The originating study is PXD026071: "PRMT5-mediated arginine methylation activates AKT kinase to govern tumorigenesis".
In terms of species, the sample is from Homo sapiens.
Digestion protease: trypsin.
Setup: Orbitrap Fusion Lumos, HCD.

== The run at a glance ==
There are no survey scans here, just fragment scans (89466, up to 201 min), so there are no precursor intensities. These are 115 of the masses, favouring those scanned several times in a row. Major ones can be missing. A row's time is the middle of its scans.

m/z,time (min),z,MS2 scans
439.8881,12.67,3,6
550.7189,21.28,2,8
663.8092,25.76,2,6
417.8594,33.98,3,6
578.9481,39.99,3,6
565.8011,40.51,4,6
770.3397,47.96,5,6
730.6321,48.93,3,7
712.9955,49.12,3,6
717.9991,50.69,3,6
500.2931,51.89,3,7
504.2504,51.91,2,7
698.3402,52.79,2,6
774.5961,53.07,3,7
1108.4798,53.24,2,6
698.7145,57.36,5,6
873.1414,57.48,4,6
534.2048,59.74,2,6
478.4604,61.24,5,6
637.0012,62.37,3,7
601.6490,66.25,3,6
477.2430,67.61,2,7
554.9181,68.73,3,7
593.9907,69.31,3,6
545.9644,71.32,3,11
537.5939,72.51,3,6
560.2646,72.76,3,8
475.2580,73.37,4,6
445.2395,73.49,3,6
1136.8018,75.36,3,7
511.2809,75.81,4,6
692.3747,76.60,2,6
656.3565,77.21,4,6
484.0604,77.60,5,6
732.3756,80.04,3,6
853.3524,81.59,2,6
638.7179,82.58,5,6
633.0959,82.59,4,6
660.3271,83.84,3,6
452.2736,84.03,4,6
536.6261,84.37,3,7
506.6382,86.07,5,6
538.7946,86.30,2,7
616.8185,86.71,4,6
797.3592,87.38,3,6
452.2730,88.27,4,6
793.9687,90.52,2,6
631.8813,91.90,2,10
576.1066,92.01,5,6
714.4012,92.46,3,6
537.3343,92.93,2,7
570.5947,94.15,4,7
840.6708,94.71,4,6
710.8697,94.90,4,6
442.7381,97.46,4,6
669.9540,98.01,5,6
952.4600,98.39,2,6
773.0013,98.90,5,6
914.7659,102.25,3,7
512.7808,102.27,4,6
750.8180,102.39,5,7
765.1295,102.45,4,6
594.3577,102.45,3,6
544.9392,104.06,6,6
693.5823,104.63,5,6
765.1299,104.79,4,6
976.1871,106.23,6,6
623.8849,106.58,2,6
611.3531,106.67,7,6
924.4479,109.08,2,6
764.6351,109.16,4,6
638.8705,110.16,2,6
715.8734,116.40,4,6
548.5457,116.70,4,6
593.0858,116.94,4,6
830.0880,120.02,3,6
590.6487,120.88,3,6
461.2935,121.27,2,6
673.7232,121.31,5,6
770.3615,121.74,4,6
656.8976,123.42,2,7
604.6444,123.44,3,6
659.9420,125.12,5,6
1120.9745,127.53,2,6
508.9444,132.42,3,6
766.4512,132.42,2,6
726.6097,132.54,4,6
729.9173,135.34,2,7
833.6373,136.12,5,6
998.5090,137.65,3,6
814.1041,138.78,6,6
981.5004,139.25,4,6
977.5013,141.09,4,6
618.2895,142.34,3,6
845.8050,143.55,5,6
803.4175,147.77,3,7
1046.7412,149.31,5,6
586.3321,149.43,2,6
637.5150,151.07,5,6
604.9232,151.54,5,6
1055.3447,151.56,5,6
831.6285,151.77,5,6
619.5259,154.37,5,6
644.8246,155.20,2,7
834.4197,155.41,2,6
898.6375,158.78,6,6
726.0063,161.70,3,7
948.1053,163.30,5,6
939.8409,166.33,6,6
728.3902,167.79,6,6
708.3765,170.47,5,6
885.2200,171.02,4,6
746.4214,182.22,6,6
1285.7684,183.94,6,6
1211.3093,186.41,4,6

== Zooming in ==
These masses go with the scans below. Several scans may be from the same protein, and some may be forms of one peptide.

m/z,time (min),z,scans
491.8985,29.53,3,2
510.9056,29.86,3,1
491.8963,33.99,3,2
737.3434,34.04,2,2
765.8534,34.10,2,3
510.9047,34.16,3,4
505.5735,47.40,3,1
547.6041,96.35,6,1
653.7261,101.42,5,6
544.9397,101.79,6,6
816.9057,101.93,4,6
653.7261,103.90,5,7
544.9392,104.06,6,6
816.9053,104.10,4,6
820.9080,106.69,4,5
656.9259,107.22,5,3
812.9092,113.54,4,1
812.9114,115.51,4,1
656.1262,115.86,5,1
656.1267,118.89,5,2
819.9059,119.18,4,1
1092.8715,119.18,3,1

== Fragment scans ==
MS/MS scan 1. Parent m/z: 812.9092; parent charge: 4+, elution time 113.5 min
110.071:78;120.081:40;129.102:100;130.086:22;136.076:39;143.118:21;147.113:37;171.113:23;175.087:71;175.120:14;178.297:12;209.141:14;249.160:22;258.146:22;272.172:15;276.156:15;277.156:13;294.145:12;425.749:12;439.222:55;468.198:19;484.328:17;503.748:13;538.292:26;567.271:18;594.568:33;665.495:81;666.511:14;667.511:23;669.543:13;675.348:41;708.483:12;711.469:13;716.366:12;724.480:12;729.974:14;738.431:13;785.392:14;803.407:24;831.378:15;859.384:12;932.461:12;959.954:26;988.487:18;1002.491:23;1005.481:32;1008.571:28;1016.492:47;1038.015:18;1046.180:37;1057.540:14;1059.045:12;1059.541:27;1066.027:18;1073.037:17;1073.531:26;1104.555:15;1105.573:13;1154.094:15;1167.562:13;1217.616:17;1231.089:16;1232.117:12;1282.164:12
Candidate peptides:
1. LGGGSEDAKEIMQHRFFAGIVW[Oxidation]QHVYEK (uncertain, 40%)
Annotation: y1 = 147.113; y2 = 276.156; y3 = 439.222; y4 = 538.292; y5 = 675.348; y6 = 803.407; y7 = 1005.481; y8 = 1104.555; b2 = 171.113; b19^2 = 1016.492; b20^2 = 1073.037; y1-18 = 129.102; y1-17 = 130.086; y2-18 = 258.146; y6-18 = 785.392; a2 = 143.118; int(W[Oxidation]QH) = 468.198; int(VW[Oxidation]QH) = 567.271; Imm-H = 110.071; Imm-F = 120.081; Imm-Y = 136.076; b20^2 13C = 1073.531

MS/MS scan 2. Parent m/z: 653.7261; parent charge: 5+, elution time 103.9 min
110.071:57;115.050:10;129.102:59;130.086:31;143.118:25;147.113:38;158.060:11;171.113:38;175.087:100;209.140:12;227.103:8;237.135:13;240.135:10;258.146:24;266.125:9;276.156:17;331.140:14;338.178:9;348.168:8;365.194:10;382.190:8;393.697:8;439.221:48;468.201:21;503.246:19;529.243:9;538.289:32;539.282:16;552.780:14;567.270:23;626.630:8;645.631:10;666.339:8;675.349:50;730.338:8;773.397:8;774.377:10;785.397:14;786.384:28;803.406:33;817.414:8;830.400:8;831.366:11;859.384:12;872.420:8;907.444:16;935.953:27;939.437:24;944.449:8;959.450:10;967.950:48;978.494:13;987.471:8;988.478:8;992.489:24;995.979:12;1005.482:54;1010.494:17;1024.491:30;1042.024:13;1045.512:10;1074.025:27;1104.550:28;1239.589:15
Candidate peptides:
1. LGGGSEDAKEIM[Oxidation]QHRFFAGIVW[Oxidation]QHVYEK (uncertain, 40%)
Annotation: y1 = 147.113; y2 = 276.156; y3 = 439.221; y4 = 538.289; y5 = 675.349; y5^2 = 338.178; y6 = 803.406; y7 = 1005.482; y7^2 = 503.246; y8 = 1104.550; y8^2 = 552.780; y19^3 = 817.414; b2 = 171.113; b18^2 = 995.979; b19^2 = 1024.491; y1-18 = 129.102; y1-17 = 130.086; y2-18 = 258.146; y6-18 = 785.397; y6-17 = 786.384; y6-17^2 = 393.697; y7-18 = 987.471; a2 = 143.118; int(GG) = 115.050; int(HV-28) = 209.140; int(HV) = 237.135; int(QH) = 266.125; int(W[Oxidation]Q) = 331.140; int(QHV) = 365.194; int(W[Oxidation]QH) = 468.201; int(HVYE) = 529.243; int(VW[Oxidation]QH) = 567.270; Imm-H = 110.071; y7-18 13C = 988.478

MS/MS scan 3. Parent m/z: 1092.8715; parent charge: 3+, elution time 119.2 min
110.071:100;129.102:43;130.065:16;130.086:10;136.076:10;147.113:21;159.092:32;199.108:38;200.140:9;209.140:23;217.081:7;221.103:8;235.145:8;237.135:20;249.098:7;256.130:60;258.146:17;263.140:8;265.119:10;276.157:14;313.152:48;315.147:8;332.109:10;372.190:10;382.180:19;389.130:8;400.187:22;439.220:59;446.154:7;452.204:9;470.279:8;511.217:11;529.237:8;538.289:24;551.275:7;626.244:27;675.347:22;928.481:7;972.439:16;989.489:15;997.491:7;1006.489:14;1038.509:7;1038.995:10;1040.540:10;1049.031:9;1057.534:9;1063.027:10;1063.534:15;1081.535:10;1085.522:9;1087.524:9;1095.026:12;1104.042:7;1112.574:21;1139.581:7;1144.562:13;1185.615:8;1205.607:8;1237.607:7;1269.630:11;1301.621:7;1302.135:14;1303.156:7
Candidate peptides:
1. [Formyl]-LGGGSEDAKEIM[Oxidation]QHRFFAGIVWQHVYEK (probable, 90%)
Annotation: y1 = 147.113; y2 = 276.157; y3 = 439.220; y4 = 538.289; y5 = 675.347; y7 = 989.489; b2 = 199.108; b3 = 256.130; b4 = 313.152; b5 = 400.187; b10 = 972.439; b11 = 1085.522; b20^2 = 1095.026; b21^2 = 1144.562; b22^2 = 1237.607; b23^2 = 1301.621; y1-18 = 129.102; y1-17 = 130.086; y2-18 = 258.146; b5-18 = 382.180; b6-18 = 511.217; b7-18 = 626.244; a5 = 372.190; int(AK) = 200.140; int(HV-28) = 209.140; int(SE) = 217.081; int(VY-28) = 235.145; int(HV) = 237.135; int(VY) = 263.140; int(WQ) = 315.147; int(SED) = 332.109; int(GSED) = 389.130; int(WQH) = 452.204; int(VWQH) = 551.275; Imm-H = 110.071; Imm-Y = 136.076; Imm-W = 159.092

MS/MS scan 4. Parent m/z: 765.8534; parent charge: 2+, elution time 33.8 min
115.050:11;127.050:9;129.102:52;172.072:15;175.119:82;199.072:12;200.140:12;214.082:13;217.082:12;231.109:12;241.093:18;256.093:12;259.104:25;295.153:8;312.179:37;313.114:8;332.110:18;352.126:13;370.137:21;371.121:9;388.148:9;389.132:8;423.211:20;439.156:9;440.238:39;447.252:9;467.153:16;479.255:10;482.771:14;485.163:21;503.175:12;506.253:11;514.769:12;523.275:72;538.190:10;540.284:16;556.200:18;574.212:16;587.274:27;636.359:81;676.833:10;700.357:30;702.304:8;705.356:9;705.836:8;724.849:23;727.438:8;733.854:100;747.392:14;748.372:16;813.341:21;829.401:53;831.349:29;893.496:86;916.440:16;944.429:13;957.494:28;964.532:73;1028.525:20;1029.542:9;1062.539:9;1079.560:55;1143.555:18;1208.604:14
Candidate peptides:
1. GGGSEDAKEIM[Oxidation]QHR (secure, 99%)
Annotation: y1 = 175.119; y2 = 312.179; y3 = 440.238; y4 = 587.274; y5 = 700.357; y6 = 829.401; y7 = 957.494; y7^2 = 479.255; y8 = 1028.525; y8^2 = 514.769; y9 = 1143.555; b2 = 115.050; b3 = 172.072; b4 = 259.104; b5 = 388.148; b6 = 503.175; b7 = 574.212; b8 = 702.304; b9 = 831.349; b10 = 944.429; y2-17 = 295.153; y3-17 = 423.211; y4-64 = 523.275; y5-64 = 636.359; y7-64 = 893.496; y7-64^2 = 447.252; y8-64 = 964.532; y8-64^2 = 482.771; y8-17^2 = 506.253; y9-64 = 1079.560; y10-64 = 1208.604; b4-18 = 241.093; b5-18 = 370.137; b6-18 = 485.163; b7-18 = 556.200; b9-18 = 813.341; a4 = 231.109; a10 = 916.440; parent-64^2 = 733.854; int(SE-18) = 199.072; int(AK) = 200.140; int(SE) = 217.082; int(SED) = 332.110; int(GSED) = 389.132

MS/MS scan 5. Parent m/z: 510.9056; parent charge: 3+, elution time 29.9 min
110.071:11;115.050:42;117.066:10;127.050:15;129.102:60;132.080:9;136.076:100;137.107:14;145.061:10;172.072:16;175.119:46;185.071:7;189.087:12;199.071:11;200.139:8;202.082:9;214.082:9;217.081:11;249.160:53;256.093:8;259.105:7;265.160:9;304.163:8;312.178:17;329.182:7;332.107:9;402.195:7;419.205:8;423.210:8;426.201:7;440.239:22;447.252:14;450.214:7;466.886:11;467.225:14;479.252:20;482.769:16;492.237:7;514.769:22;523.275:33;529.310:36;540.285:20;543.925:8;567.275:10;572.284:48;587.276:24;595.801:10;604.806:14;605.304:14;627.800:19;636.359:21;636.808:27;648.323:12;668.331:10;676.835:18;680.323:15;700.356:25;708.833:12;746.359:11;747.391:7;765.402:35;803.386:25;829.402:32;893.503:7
The same neutral mass as scan 4, at another charge, but 4 min earlier. The peaks in common include scan 4's y1, y2, y3, y4, y5, y6, y7^2 and y8^2.
Candidate peptides:
1. GGGSEDAKEIM[Oxidation]QHR (secure, 99%)
Annotation: y1 = 175.119; y2 = 312.178; y3 = 440.239; y4 = 587.276; y5 = 700.356; y6 = 829.402; y7^2 = 479.252; y8^2 = 514.769; y9^2 = 572.284; y10^2 = 636.808; y11^2 = 680.323; y12^2 = 708.833; b2 = 115.050; b3 = 172.072; b4 = 259.105; y3-17 = 423.210; y4-64 = 523.275; y5-64 = 636.359; y6-64 = 765.402; y7-64 = 893.503; y7-64^2 = 447.252; y8-64^2 = 482.769; y9-64^2 = 540.285; y10-64^2 = 604.806; y10-18^2 = 627.800; y11-64^2 = 648.323; y12-64^2 = 676.835; int(GGS) = 202.082; int(AKE) = 329.182; int(SED) = 332.107; Imm-H = 110.071; y10-64^2 13C = 605.304

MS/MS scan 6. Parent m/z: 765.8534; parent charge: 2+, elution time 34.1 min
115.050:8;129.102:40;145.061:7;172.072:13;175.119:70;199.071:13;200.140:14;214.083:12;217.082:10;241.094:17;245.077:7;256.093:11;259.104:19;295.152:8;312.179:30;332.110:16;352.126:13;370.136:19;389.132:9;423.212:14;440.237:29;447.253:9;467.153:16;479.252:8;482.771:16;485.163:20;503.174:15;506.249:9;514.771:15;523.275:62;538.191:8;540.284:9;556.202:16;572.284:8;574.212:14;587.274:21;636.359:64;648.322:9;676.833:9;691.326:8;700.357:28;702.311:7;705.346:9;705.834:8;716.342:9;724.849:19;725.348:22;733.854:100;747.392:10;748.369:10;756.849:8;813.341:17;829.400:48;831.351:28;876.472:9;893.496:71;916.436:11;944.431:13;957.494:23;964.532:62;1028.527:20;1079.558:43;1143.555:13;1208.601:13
Same precursor as scan 4 and at about the same time. Recurring here: scan 4's y4, y5, y6, y7, y7^2, y8, y8^2 and y9.
Candidate peptides:
1. GGGSEDAKEIM[Oxidation]QHR (secure, 99%)
Annotation: y1 = 175.119; y2 = 312.179; y3 = 440.237; y4 = 587.274; y5 = 700.357; y6 = 829.400; y7 = 957.494; y7^2 = 479.252; y8 = 1028.527; y8^2 = 514.771; y9 = 1143.555; y9^2 = 572.284; b2 = 115.050; b3 = 172.072; b4 = 259.104; b6 = 503.174; b7 = 574.212; b8 = 702.311; b9 = 831.351; b10 = 944.431; y2-17 = 295.152; y3-17 = 423.212; y4-64 = 523.275; y5-64 = 636.359; y7-64 = 893.496; y7-64^2 = 447.253; y8-64 = 964.532; y8-64^2 = 482.771; y9-64 = 1079.558; y9-64^2 = 540.284; y10-64 = 1208.601; b4-18 = 241.094; b5-18 = 370.136; b6-18 = 485.163; b7-18 = 556.202; b9-18 = 813.341; a10 = 916.436; parent-64^2 = 733.854; parent-18^2 = 756.849; int(GS) = 145.061; int(SE-18) = 199.071; int(AK) = 200.140; int(SE) = 217.082; int(ED) = 245.077; int(SED) = 332.110; int(GSED) = 389.132

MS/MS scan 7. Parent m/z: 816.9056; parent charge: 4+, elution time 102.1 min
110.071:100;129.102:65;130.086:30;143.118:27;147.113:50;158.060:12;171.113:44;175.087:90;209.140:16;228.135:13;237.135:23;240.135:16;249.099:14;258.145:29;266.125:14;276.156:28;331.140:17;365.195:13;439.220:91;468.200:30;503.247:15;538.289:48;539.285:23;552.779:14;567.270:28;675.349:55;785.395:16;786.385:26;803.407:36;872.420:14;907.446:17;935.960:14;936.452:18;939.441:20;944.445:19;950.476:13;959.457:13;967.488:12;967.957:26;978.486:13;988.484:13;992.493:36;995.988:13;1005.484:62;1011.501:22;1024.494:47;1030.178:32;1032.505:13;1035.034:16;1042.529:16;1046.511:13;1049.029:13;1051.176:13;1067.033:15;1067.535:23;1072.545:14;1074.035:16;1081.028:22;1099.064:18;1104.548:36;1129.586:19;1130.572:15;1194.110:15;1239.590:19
Against scan 3, the neutral mass is about 12.00 Da lighter. Shared peaks include scan 3's y1, y2, y3, y4 and y5.
Candidate peptides:
1. LGGGSEDAKEIM[Oxidation]QHRFFAGIVW[Oxidation]QHVYEK (probable, 85%)
Annotation: y1 = 147.113; y2 = 276.156; y3 = 439.220; y4 = 538.289; y5 = 675.349; y6 = 803.407; y7 = 1005.484; y7^2 = 503.247; y8 = 1104.548; y8^2 = 552.779; y27^3 = 1051.176; b2 = 171.113; b3 = 228.135; b10 = 944.445; b18^2 = 995.988; b19^2 = 1024.494; b20^2 = 1081.028; b21^2 = 1130.572; y1-18 = 129.102; y1-17 = 130.086; y2-18 = 258.145; y6-18 = 785.395; y6-17 = 786.385; a2 = 143.118; int(HV-28) = 209.140; int(HV) = 237.135; int(QH) = 266.125; int(W[Oxidation]Q) = 331.140; int(QHV) = 365.195; int(W[Oxidation]QH) = 468.200; int(VW[Oxidation]QH) = 567.270; Imm-H = 110.071

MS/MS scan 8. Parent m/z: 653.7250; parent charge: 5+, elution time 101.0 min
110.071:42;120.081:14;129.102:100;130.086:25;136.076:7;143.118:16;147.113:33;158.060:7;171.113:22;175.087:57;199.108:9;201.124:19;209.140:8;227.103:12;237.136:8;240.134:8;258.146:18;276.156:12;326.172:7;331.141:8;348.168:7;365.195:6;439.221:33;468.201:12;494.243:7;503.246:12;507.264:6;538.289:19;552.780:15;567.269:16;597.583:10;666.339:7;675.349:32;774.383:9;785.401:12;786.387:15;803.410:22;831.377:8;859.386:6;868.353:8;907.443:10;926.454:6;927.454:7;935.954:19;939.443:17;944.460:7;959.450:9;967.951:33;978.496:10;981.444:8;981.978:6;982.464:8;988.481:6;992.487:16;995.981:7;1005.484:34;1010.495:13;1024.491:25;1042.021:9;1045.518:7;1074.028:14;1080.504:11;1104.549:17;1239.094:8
Candidate peptides:
1. LGGGSEDAKEIM[Oxidation]QHRFFAGIVW[Oxidation]QHVYEK (uncertain, 40%)
Annotation: y1 = 147.113; y2 = 276.156; y3 = 439.221; y4 = 538.289; y5 = 675.349; y6 = 803.410; y7 = 1005.484; y7^2 = 503.246; y8 = 1104.549; y8^2 = 552.780; b2 = 171.113; b18^2 = 995.981; b19^2 = 1024.491; y1-18 = 129.102; y1-17 = 130.086; y2-18 = 258.146; y6-18 = 785.401; y6-17 = 786.387; y7-18^2 = 494.243; a2 = 143.118; int(HV-28) = 209.140; int(HV) = 237.136; int(W[Oxidation]Q) = 331.141; int(QHV) = 365.195; int(W[Oxidation]QH) = 468.201; int(VW[Oxidation]QH) = 567.269; Imm-H = 110.071; Imm-F = 120.081; Imm-Y = 136.076

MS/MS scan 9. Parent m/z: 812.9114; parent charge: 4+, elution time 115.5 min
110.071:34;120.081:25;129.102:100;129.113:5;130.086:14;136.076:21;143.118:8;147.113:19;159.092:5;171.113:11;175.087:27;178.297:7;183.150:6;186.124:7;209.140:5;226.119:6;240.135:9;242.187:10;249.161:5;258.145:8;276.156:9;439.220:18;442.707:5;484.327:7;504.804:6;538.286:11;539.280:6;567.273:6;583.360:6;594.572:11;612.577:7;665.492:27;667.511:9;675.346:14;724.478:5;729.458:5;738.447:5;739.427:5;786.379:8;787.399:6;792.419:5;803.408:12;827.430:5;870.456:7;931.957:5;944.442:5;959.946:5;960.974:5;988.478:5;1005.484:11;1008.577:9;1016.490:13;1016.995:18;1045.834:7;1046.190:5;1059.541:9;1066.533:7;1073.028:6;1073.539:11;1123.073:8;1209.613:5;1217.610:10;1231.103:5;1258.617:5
Candidate peptides:
1. LGGGSEDAKEIMQHRFFAGIVW[Oxidation]QHVYEK (uncertain, 40%)
Annotation: y1 = 147.113; y2 = 276.156; y3 = 439.220; y4 = 538.286; y5 = 675.346; y6 = 803.408; y7 = 1005.484; y9 = 1217.610; y27^3 = 1045.834; b2 = 171.113; b10 = 944.442; b19^2 = 1016.490; b20^2 = 1073.028; y1-18 = 129.102; y1-17 = 130.086; y2-18 = 258.145; y6-17 = 786.379; a2 = 143.118; Imm-H = 110.071; Imm-F = 120.081; Imm-R = 129.113; Imm-Y = 136.076; Imm-W = 159.092; b19^2 13C = 1016.995; b20^2 13C = 1073.539

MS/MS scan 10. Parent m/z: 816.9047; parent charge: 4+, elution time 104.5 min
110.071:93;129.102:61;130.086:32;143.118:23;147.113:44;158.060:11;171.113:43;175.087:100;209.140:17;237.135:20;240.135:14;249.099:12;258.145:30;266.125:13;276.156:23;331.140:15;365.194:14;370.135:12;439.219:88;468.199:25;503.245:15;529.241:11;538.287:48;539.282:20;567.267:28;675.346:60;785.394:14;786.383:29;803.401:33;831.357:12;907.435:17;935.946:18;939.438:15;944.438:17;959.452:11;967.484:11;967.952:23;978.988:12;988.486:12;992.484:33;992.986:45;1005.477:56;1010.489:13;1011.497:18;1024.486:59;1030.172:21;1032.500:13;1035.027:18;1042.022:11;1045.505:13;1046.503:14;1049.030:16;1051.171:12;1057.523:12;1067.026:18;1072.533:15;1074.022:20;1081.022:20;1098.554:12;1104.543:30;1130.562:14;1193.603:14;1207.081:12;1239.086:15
Candidate peptides:
1. LGGGSEDAKEIM[Oxidation]QHRFFAGIVW[Oxidation]QHVYEK (uncertain, 40%)
Annotation: y1 = 147.113; y2 = 276.156; y3 = 439.219; y4 = 538.287; y5 = 675.346; y6 = 803.401; y7 = 1005.477; y7^2 = 503.245; y8 = 1104.543; y27^3 = 1051.171; b2 = 171.113; b10 = 944.438; b11 = 1057.523; b19^2 = 1024.486; b20^2 = 1081.022; b21^2 = 1130.562; y1-18 = 129.102; y1-17 = 130.086; y2-18 = 258.145; y6-18 = 785.394; y6-17 = 786.383; a2 = 143.118; int(HV-28) = 209.140; int(HV) = 237.135; int(QH) = 266.125; int(W[Oxidation]Q) = 331.140; int(QHV) = 365.194; int(W[Oxidation]QH) = 468.199; int(HVYE) = 529.241; int(VW[Oxidation]QH) = 567.267; Imm-H = 110.071

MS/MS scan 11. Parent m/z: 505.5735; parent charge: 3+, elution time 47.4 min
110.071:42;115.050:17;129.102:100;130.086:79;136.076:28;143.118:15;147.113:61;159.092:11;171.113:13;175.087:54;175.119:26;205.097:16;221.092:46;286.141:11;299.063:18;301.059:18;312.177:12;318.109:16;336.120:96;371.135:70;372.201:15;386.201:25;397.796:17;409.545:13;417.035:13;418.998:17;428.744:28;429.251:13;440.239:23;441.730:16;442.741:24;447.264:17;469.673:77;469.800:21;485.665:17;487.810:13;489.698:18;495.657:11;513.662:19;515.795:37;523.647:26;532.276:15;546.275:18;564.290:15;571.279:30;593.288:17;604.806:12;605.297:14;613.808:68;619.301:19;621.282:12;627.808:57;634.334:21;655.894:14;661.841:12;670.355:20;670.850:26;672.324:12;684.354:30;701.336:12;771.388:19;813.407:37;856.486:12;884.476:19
Against scan 4, this peptide measures about 15.99 Da lighter. Shared peaks include scan 4's b2, y1, y2 and y3. Moved by the same mass: scan 4's y4 to 571.279, y5 to 684.354, y6 to 813.407.
Candidate peptides:
1. GGGSEDAKEIMQHR (probable, 90%)
Annotation: y1 = 175.119; y2 = 312.177; y3 = 440.239; y4 = 571.279; y4^2 = 286.141; y5 = 684.354; y6 = 813.407; y9^2 = 564.290; y11^2 = 672.324; b2 = 115.050; Imm-H = 110.071

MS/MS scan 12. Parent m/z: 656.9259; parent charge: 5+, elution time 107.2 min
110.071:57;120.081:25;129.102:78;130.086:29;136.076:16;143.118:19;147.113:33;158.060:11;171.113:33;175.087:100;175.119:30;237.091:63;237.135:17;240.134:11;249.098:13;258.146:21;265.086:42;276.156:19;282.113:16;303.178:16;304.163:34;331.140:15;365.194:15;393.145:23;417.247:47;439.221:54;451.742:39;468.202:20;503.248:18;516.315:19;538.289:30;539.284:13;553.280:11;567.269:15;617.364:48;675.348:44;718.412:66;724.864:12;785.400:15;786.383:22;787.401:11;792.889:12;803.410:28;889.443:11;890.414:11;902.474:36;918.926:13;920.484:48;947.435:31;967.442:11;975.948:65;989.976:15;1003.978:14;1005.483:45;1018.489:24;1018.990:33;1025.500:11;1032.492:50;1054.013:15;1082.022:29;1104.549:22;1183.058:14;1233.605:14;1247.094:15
Candidate peptides:
1. LGGGSEDAKEIM[Oxidation]QHRFFAGIVW[Dioxidation]QHVYEK (outside chance, 30%)
Annotation: y1 = 147.113; y2 = 276.156; y3 = 439.221; y4 = 538.289; y5 = 675.348; y6 = 803.410; y25^3 = 1018.489; b2 = 171.113; y1-18 = 129.102; y1-17 = 130.086; y2-18 = 258.146; y6-18 = 785.400; y6-17 = 786.383; a2 = 143.118; int(QHV) = 365.194; Imm-H = 110.071; Imm-F = 120.081; Imm-Y = 136.076

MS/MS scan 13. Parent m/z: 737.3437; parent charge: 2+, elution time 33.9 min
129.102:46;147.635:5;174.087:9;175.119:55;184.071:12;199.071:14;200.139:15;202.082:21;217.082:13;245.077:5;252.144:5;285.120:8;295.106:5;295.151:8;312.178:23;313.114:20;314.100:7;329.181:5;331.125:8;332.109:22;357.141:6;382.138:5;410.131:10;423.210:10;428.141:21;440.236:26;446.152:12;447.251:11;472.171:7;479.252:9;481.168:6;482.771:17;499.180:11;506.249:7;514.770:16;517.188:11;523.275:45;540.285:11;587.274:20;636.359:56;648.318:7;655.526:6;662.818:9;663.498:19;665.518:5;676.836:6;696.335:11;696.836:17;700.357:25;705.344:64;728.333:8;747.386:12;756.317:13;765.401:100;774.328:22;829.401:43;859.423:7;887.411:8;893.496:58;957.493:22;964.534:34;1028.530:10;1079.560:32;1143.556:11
Compared with scan 4, this peptide measures about 57.02 Da lighter. Shared peaks include that scan's y4, y5, y6, y7, y7^2, y8, y8^2 and y9. Moved by the same mass: scan 4's b4 to 202.082 (b3 here), b5 to 331.125 (b4 here), b6 to 446.152 (b5 here), b7 to 517.188 (b6 here), b9 to 774.328 (b8 here).
Candidate peptides:
1. GGSEDAKEIM[Oxidation]QHR (secure, 99%)
Annotation: y1 = 175.119; y2 = 312.178; y3 = 440.236; y4 = 587.274; y5 = 700.357; y6 = 829.401; y7 = 957.493; y7^2 = 479.252; y8 = 1028.530; y8^2 = 514.770; y9 = 1143.556; b3 = 202.082; b4 = 331.125; b5 = 446.152; b6 = 517.188; b8 = 774.328; b9 = 887.411; y2-17 = 295.151; y3-17 = 423.210; y4-64 = 523.275; y5-64 = 636.359; y6-64 = 765.401; y7-64 = 893.496; y7-64^2 = 447.251; y8-64 = 964.534; y8-64^2 = 482.771; y9-64 = 1079.560; b3-18 = 184.071; b4-18 = 313.114; b5-18 = 428.141; b6-18 = 499.180; b8-18 = 756.317; a3 = 174.087; parent-64^2 = 705.344; parent-18^2 = 728.333; int(SED-18) = 314.100; int(AKE) = 329.181; int(SED) = 332.109

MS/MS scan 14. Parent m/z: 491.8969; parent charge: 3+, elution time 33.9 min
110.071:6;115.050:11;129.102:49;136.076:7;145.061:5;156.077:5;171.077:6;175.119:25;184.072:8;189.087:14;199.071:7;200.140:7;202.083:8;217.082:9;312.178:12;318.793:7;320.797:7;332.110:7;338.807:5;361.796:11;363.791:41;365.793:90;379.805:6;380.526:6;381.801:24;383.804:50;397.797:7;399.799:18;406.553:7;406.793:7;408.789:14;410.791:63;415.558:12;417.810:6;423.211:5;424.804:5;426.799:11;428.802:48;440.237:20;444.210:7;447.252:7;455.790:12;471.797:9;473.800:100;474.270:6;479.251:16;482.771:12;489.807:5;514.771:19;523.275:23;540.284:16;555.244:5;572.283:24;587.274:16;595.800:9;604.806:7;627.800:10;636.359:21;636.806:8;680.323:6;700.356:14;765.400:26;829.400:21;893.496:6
The same neutral mass as scan 13, at another charge and at about the same time. The peaks in common include scan 13's y1, y2, y3, y4, y5, y6, y7^2 and y8^2.
Candidate peptides:
1. GGSEDAKEIM[Oxidation]QHR (secure, 99%)
Annotation: y1 = 175.119; y2 = 312.178; y3 = 440.237; y4 = 587.274; y5 = 700.356; y6 = 829.400; y7^2 = 479.251; y8^2 = 514.771; y9^2 = 572.283; y10^2 = 636.806; y11^2 = 680.323; b2 = 115.050; b3 = 202.083; b9^2 = 444.210; y3-17 = 423.211; y4-64 = 523.275; y5-64 = 636.359; y6-64 = 765.400; y7-64 = 893.496; y7-64^2 = 447.252; y8-64^2 = 482.771; y9-64^2 = 540.284; y10-64^2 = 604.806; y10-18^2 = 627.800; b3-18 = 184.072; int(SED) = 332.110; Imm-H = 110.071

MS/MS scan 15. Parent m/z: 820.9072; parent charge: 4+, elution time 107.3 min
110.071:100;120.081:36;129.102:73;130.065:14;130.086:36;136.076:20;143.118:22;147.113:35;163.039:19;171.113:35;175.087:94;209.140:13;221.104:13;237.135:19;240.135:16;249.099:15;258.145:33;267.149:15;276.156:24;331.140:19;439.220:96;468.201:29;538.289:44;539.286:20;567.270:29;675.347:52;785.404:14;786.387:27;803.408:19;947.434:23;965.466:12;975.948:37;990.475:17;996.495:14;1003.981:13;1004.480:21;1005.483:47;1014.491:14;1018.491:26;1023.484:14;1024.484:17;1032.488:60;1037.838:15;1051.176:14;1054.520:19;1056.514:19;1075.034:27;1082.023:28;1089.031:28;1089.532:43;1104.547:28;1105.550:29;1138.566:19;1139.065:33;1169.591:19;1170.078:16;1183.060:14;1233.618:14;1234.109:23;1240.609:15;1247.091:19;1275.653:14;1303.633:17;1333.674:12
Candidate peptides:
1. LGGGSEDAKEIM[Oxidation]QHRFFAGIVW[Dioxidation]QHVYEK (outside chance, 35%)
Annotation: y1 = 147.113; y2 = 276.156; y3 = 439.220; y4 = 538.289; y5 = 675.347; y6 = 803.408; y9 = 1233.618; y25^3 = 1018.491; y27^3 = 1056.514; b2 = 171.113; b19^2 = 1024.484; b23^2 = 1303.633; y1-18 = 129.102; y1-17 = 130.086; y2-18 = 258.145; y6-18 = 785.404; y6-17 = 786.387; b4-18 = 267.149; a2 = 143.118; Imm-H = 110.071; Imm-F = 120.081; Imm-Y = 136.076

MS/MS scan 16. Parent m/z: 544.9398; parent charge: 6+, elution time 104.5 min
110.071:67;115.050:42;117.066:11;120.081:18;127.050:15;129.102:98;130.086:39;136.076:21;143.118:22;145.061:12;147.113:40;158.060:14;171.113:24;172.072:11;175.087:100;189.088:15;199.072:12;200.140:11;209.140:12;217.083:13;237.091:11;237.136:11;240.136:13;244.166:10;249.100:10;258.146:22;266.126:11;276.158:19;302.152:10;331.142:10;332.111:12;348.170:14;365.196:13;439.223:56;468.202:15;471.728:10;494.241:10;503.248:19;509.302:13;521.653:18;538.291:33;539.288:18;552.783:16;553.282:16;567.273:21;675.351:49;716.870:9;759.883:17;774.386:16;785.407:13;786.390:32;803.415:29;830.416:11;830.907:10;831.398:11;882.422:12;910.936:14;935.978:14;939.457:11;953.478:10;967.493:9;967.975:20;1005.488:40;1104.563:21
Candidate peptides:
1. LGGGSEDAKEIM[Oxidation]QHRFFAGIVW[Oxidation]QHVYEK (uncertain, 40%)
Annotation: y1 = 147.113; y2 = 276.158; y3 = 439.223; y4 = 538.291; y5 = 675.351; y6 = 803.415; y7 = 1005.488; y7^2 = 503.248; y8 = 1104.563; y8^2 = 552.783; b2 = 171.113; y1-18 = 129.102; y1-17 = 130.086; y2-18 = 258.146; y6-18 = 785.407; y6-17 = 786.390; y7-18^2 = 494.241; a2 = 143.118; a3 = 200.140; int(GG) = 115.050; int(GS-28) = 117.066; int(GS-18) = 127.050; int(GS) = 145.061; int(GGG) = 172.072; int(SE-28) = 189.088; int(SE-18) = 199.072; int(HV-28) = 209.140; int(SE) = 217.083; int(HV) = 237.136; int(QH) = 266.126; int(VW[Oxidation]) = 302.152; int(W[Oxidation]Q) = 331.142; int(SED) = 332.111; int(QHV) = 365.196; int(W[Oxidation]QH) = 468.202; int(VW[Oxidation]QH) = 567.273; Imm-H = 110.071; Imm-F = 120.081; Imm-Y = 136.076; y8^2 13C = 553.282

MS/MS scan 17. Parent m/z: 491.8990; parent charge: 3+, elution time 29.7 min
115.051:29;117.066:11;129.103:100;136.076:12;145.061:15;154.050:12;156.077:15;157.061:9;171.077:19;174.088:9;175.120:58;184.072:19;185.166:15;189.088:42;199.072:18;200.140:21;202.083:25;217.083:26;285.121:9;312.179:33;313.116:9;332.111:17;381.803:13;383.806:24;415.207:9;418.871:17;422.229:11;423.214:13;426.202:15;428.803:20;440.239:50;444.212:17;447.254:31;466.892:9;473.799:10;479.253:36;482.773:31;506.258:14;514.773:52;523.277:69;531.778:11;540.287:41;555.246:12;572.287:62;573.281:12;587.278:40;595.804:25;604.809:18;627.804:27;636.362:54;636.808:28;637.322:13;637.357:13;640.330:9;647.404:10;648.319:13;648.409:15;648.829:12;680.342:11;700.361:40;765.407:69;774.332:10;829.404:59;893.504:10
The same neutral mass as scan 13, at another charge, but 4 min earlier. The peaks in common include that scan's y1, y2, y3, y4, y5, y6, y7^2 and y8^2.
Candidate peptides:
1. GGSEDAKEIM[Oxidation]QHR (secure, 99%)
Annotation: y1 = 175.120; y2 = 312.179; y3 = 440.239; y4 = 587.278; y5 = 700.361; y6 = 829.404; y6^2 = 415.207; y7^2 = 479.253; y8^2 = 514.773; y9^2 = 572.287; y10^2 = 636.808; b2 = 115.051; b3 = 202.083; b8 = 774.332; b9^2 = 444.212; y3-18 = 422.229; y3-17 = 423.214; y4-64 = 523.277; y5-64 = 636.362; y6-64 = 765.407; y7-64 = 893.504; y7-64^2 = 447.254; y8-64^2 = 482.773; y8-17^2 = 506.258; y9-64^2 = 540.287; y10-64^2 = 604.809; y10-18^2 = 627.804; b3-18 = 184.072; b4-18 = 313.116; a3 = 174.088; int(GS-28) = 117.066; int(GS) = 145.061; int(SE-28) = 189.088; int(SE-18) = 199.072; int(AK) = 200.140; int(SE) = 217.083; int(SED) = 332.111

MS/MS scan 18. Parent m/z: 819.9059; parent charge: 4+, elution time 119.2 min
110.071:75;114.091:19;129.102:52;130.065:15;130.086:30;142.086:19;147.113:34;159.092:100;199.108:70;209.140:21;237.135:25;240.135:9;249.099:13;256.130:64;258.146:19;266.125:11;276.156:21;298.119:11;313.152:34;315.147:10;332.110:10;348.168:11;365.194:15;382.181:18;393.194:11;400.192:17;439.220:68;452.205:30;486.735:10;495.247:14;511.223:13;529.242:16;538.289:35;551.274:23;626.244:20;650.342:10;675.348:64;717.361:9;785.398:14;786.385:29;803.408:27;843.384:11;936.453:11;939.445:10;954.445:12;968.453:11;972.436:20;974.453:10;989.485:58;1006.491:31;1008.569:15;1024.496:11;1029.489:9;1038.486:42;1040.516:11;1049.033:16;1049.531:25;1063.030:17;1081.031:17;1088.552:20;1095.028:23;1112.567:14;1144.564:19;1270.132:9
Same neutral mass as scan 3, at another charge and at about the same time. Recurring here: that scan's b20^2, b21^2, y1, y2, y3, y4, y5 and y7.
Candidate peptides:
1. [Formyl]-LGGGSEDAKEIM[Oxidation]QHRFFAGIVWQHVYEK (probable, 85%)
Annotation: y1 = 147.113; y2 = 276.156; y3 = 439.220; y4 = 538.289; y5 = 675.348; y6 = 803.408; y7 = 989.485; y7^2 = 495.247; y8 = 1088.552; b1 = 142.086; b2 = 199.108; b3 = 256.130; b4 = 313.152; b9 = 843.384; b10 = 972.436; b17^2 = 974.453; b19^2 = 1038.486; b20^2 = 1095.028; b21^2 = 1144.564; y1-18 = 129.102; y1-17 = 130.086; y2-18 = 258.146; y6-18 = 785.398; y6-17 = 786.385; y7-17^2 = 486.735; b7-18 = 626.244; b19-18^2 = 1029.489; a1 = 114.091; int(HV-28) = 209.140; int(HV) = 237.135; int(QH) = 266.125; int(WQ) = 315.147; int(SED) = 332.110; int(QHV) = 365.194; int(WQH) = 452.205; int(HVYE) = 529.242; int(VWQH) = 551.274; Imm-H = 110.071; Imm-W = 159.092

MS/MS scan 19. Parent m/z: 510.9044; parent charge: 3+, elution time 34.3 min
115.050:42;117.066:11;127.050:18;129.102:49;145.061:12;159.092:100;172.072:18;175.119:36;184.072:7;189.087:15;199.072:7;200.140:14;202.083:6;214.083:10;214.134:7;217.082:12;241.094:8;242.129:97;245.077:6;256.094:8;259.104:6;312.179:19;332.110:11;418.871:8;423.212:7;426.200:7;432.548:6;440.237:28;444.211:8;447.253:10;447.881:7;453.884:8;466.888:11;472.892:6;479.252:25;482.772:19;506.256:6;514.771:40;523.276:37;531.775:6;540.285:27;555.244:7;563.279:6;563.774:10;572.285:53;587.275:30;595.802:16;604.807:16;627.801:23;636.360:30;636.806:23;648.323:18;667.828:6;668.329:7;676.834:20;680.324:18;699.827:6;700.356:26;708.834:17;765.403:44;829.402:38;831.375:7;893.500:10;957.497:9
The same neutral mass as scan 4, at another charge and at about the same time. Shared peaks include that scan's y2, y3, y4, y5, y6, y7, y7^2 and y8^2.
Candidate peptides:
1. GGGSEDAKEIM[Oxidation]QHR (secure, 99%)
Annotation: y1 = 175.119; y2 = 312.179; y3 = 440.237; y4 = 587.275; y5 = 700.356; y6 = 829.402; y7 = 957.497; y7^2 = 479.252; y8^2 = 514.771; y9^2 = 572.285; y10^2 = 636.806; y11^2 = 680.324; y11^3 = 453.884; y12^2 = 708.834; y12^3 = 472.892; b2 = 115.050; b3 = 172.072; b4 = 259.104; y3-17 = 423.212; y4-64 = 523.276; y5-64 = 636.360; y6-64 = 765.403; y7-64 = 893.500; y7-64^2 = 447.253; y8-64^2 = 482.772; y8-17^2 = 506.256; y9-64^2 = 540.285; y9-18^2 = 563.279; y9-17^2 = 563.774; y10-64^2 = 604.807; y10-18^2 = 627.801; y11-64^2 = 648.323; y12-64^2 = 676.834; y12-18^2 = 699.827; b4-18 = 241.094; int(GS-28) = 117.066; int(GS-18) = 127.050; int(GS) = 145.061; int(GGS-18) = 184.072; int(SE-28) = 189.087; int(SE-18) = 199.072; int(AK) = 200.140; int(GGS) = 202.083; int(SE) = 217.082; int(ED) = 245.077; int(SED) = 332.110; int(EDAK) = 444.211

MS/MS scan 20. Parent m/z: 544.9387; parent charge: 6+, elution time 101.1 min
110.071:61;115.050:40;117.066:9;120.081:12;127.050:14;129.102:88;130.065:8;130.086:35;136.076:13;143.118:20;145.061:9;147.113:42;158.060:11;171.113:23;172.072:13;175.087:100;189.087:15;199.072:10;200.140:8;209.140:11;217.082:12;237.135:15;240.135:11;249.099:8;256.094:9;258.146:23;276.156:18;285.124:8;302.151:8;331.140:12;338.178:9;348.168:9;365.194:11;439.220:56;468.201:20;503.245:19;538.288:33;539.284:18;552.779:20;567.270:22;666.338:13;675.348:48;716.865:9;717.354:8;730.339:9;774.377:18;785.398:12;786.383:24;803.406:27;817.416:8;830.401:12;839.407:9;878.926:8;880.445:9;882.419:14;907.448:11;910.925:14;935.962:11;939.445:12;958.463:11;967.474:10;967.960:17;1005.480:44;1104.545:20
Candidate peptides:
1. LGGGSEDAKEIM[Oxidation]QHRFFAGIVW[Oxidation]QHVYEK (uncertain, 40%)
Annotation: y1 = 147.113; y2 = 276.156; y3 = 439.220; y4 = 538.288; y5 = 675.348; y5^2 = 338.178; y6 = 803.406; y7 = 1005.480; y7^2 = 503.245; y8 = 1104.545; y8^2 = 552.779; y19^3 = 817.416; b2 = 171.113; y1-18 = 129.102; y1-17 = 130.086; y2-18 = 258.146; y6-18 = 785.398; y6-17 = 786.383; a2 = 143.118; a3 = 200.140; int(GG) = 115.050; int(GS-28) = 117.066; int(GS-18) = 127.050; int(GS) = 145.061; int(GGG) = 172.072; int(SE-28) = 189.087; int(SE-18) = 199.072; int(HV-28) = 209.140; int(SE) = 217.082; int(HV) = 237.135; int(VW[Oxidation]) = 302.151; int(W[Oxidation]Q) = 331.140; int(QHV) = 365.194; int(W[Oxidation]QH) = 468.201; int(VW[Oxidation]QH) = 567.270; Imm-H = 110.071; Imm-F = 120.081; Imm-Y = 136.076

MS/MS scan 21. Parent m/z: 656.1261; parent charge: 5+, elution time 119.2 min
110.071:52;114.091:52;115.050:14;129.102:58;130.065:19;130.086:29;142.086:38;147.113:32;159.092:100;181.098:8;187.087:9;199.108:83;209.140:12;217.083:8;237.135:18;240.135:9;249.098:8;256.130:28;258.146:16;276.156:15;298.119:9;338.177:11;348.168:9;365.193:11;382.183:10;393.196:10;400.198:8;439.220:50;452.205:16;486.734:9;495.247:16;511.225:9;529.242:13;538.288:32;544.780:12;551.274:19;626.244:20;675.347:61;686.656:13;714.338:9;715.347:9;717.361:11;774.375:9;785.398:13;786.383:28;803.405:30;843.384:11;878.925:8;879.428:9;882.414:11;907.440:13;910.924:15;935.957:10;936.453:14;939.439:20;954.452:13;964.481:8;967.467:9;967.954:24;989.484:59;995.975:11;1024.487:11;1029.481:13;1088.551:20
Candidate peptides:
1. [Formyl]-LGGGSEDAKEIM[Oxidation]QHRFFAGIVWQHVYEK (uncertain, 40%)
Annotation: y1 = 147.113; y2 = 276.156; y3 = 439.220; y4 = 538.288; y5 = 675.347; y5^2 = 338.177; y6 = 803.405; y7 = 989.484; y7^2 = 495.247; y8 = 1088.551; y8^2 = 544.780; b1 = 142.086; b2 = 199.108; b3 = 256.130; b9 = 843.384; y1-18 = 129.102; y1-17 = 130.086; y2-18 = 258.146; y6-18 = 785.398; y6-17 = 786.383; y7-17^2 = 486.734; b2-18 = 181.098; b7-18 = 626.244; b19-18^2 = 1029.481; a1 = 114.091; int(GG) = 115.050; int(HV-28) = 209.140; int(SE) = 217.083; int(HV) = 237.135; int(QHV) = 365.193; int(HVY) = 400.198; int(WQH) = 452.205; int(HVYE) = 529.242; int(VWQH) = 551.274; Imm-H = 110.071; Imm-W = 159.092

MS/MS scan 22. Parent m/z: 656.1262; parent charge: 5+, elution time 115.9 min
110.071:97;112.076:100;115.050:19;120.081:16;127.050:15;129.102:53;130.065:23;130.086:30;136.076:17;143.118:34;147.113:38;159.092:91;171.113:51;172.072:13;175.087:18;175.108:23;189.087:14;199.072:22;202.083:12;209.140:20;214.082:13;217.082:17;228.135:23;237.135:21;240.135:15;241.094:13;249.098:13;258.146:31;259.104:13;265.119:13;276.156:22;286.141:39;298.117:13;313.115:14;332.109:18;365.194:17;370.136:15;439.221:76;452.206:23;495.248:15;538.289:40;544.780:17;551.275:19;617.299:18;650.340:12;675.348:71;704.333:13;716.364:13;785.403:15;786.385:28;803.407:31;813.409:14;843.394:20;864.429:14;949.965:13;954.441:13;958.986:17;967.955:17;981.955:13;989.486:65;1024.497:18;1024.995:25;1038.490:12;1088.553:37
Candidate peptides:
1. LGGGSEDAK[Formyl]EIM[Oxidation]QHRFFAGIVWQHVYEK (outside chance, 15%)
2. [Formyl]-LGGGSEDAKEIM[Oxidation]QHRFFAGIVWQHVYEK (outside chance, 5%)
3. LGGGS[Formyl]EDAKEIM[Oxidation]QHRFFAGIVWQHVYEK (outside chance, 5%)
Annotation, taking the likeliest candidate: y1 = 147.113; y2 = 276.156; y3 = 439.221; y4 = 538.289; y5 = 675.348; y6 = 803.407; y7 = 989.486; y7^2 = 495.248; y8 = 1088.553; y8^2 = 544.780; b2 = 171.113; b3 = 228.135; b9 = 843.394; b19^2 = 1038.490; y1-18 = 129.102; y1-17 = 130.086; y2-18 = 258.146; y6-18 = 785.403; y6-17 = 786.385; a2 = 143.118; int(GG) = 115.050; int(GGG) = 172.072; int(SE-28) = 189.087; int(SE-18) = 199.072; int(GGS) = 202.083; int(HV-28) = 209.140; int(SE) = 217.082; int(HV) = 237.135; int(GGGS) = 259.104; int(K[Formyl]E) = 286.141; int(SED) = 332.109; int(QHV) = 365.194; int(WQH) = 452.206; int(VWQH) = 551.275; Imm-H = 110.071; Imm-F = 120.081; Imm-Y = 136.076; Imm-W = 159.092

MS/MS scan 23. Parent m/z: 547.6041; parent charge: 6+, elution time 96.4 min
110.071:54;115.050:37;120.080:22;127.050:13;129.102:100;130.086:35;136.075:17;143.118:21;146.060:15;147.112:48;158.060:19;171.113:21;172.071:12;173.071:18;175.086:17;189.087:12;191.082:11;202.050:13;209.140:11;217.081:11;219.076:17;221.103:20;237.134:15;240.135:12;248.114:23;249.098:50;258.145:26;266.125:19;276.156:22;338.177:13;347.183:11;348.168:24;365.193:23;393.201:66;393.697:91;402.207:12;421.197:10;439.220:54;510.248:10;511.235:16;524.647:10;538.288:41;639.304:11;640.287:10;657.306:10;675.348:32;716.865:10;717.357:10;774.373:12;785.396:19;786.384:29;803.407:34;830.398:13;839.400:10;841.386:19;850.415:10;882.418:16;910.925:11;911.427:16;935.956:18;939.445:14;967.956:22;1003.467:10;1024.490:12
Candidate peptides:
1. LGGGSEDAKEIM[Oxidation]QHRFFAGIVW[Dioxidation]QHVYEK (uncertain, 40%)
Annotation: y1 = 147.112; y2 = 276.156; y3 = 439.220; y4 = 538.288; y5 = 675.348; y5^2 = 338.177; y6 = 803.407; y6^2 = 402.207; b2 = 171.113; b19^2 = 1024.490; y1-18 = 129.102; y1-17 = 130.086; y2-18 = 258.145; y6-18 = 785.396; y6-17 = 786.384; y6-18^2 = 393.201; y6-17^2 = 393.697; y7-18 = 1003.467; a2 = 143.118; int(GG) = 115.050; int(GGG) = 172.071; int(SE-28) = 189.087; int(HV-28) = 209.140; int(SE) = 217.081; int(HV) = 237.134; int(QH) = 266.125; int(QHV) = 365.193; Imm-H = 110.071; Imm-F = 120.080; Imm-Y = 136.075

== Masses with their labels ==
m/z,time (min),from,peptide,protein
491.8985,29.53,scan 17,GGSEDAKEIM[Oxidation]QHR,AKT1
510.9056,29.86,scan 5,GGGSEDAKEIM[Oxidation]QHR,AKT1
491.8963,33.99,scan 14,GGSEDAKEIM[Oxidation]QHR,AKT1
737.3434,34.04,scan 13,GGSEDAKEIM[Oxidation]QHR,AKT1
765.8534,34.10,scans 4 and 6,GGGSEDAKEIM[Oxidation]QHR,AKT1
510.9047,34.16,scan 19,GGGSEDAKEIM[Oxidation]QHR,AKT1
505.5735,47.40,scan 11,GGGSEDAKEIMQHR,AKT1
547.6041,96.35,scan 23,LGGGSEDAKEIM[Oxidation]QHRFFAGIVW[Dioxidation]QHVYEK (only a guess),"AKT1, if the peptide is right"
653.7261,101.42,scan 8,LGGGSEDAKEIM[Oxidation]QHRFFAGIVW[Oxidation]QHVYEK (only a guess),"AKT1, if the peptide is right"
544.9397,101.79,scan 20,LGGGSEDAKEIM[Oxidation]QHRFFAGIVW[Oxidation]QHVYEK (only a guess),"AKT1, if the peptide is right"
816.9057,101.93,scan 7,LGGGSEDAKEIM[Oxidation]QHRFFAGIVW[Oxidation]QHVYEK,AKT1
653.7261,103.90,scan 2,LGGGSEDAKEIM[Oxidation]QHRFFAGIVW[Oxidation]QHVYEK (only a guess),"AKT1, if the peptide is right"
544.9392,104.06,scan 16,LGGGSEDAKEIM[Oxidation]QHRFFAGIVW[Oxidation]QHVYEK (only a guess),"AKT1, if the peptide is right"
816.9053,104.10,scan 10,LGGGSEDAKEIM[Oxidation]QHRFFAGIVW[Oxidation]QHVYEK (only a guess),"AKT1, if the peptide is right"
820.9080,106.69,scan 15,LGGGSEDAKEIM[Oxidation]QHRFFAGIVW[Dioxidation]QHVYEK (only a guess),"AKT1, if the peptide is right"
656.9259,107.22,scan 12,LGGGSEDAKEIM[Oxidation]QHRFFAGIVW[Dioxidation]QHVYEK (only a guess),"AKT1, if the peptide is right"
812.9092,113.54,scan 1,LGGGSEDAKEIMQHRFFAGIVW[Oxidation]QHVYEK (only a guess),"AKT1, if the peptide is right"
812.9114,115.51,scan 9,LGGGSEDAKEIMQHRFFAGIVW[Oxidation]QHVYEK (only a guess),"AKT1, if the peptide is right"
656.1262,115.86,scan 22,LGGGSEDAK[Formyl]EIM[Oxidation]QHRFFAGIVWQHVYEK (only a guess),"AKT1, if the peptide is right"
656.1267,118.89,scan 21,[Formyl]-LGGGSEDAKEIM[Oxidation]QHRFFAGIVWQHVYEK (only a guess),"AKT1, if the peptide is right"
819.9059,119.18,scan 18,[Formyl]-LGGGSEDAKEIM[Oxidation]QHRFFAGIVWQHVYEK,AKT1
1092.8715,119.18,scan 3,[Formyl]-LGGGSEDAKEIM[Oxidation]QHRFFAGIVWQHVYEK,AKT1

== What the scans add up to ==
- Scans 3, 4, 5, 6, 7, 11, 13, 14, 17, 18 and 19: 3 peptides of RAC-alpha serine/threonine-protein kinase (AKT1, P31749). These scans cover residues 392-419 of its 480 residues. Scans 1, 2, 8, 9, 10, 12, 15, 16, 20, 21, 22 and 23 may belong here too.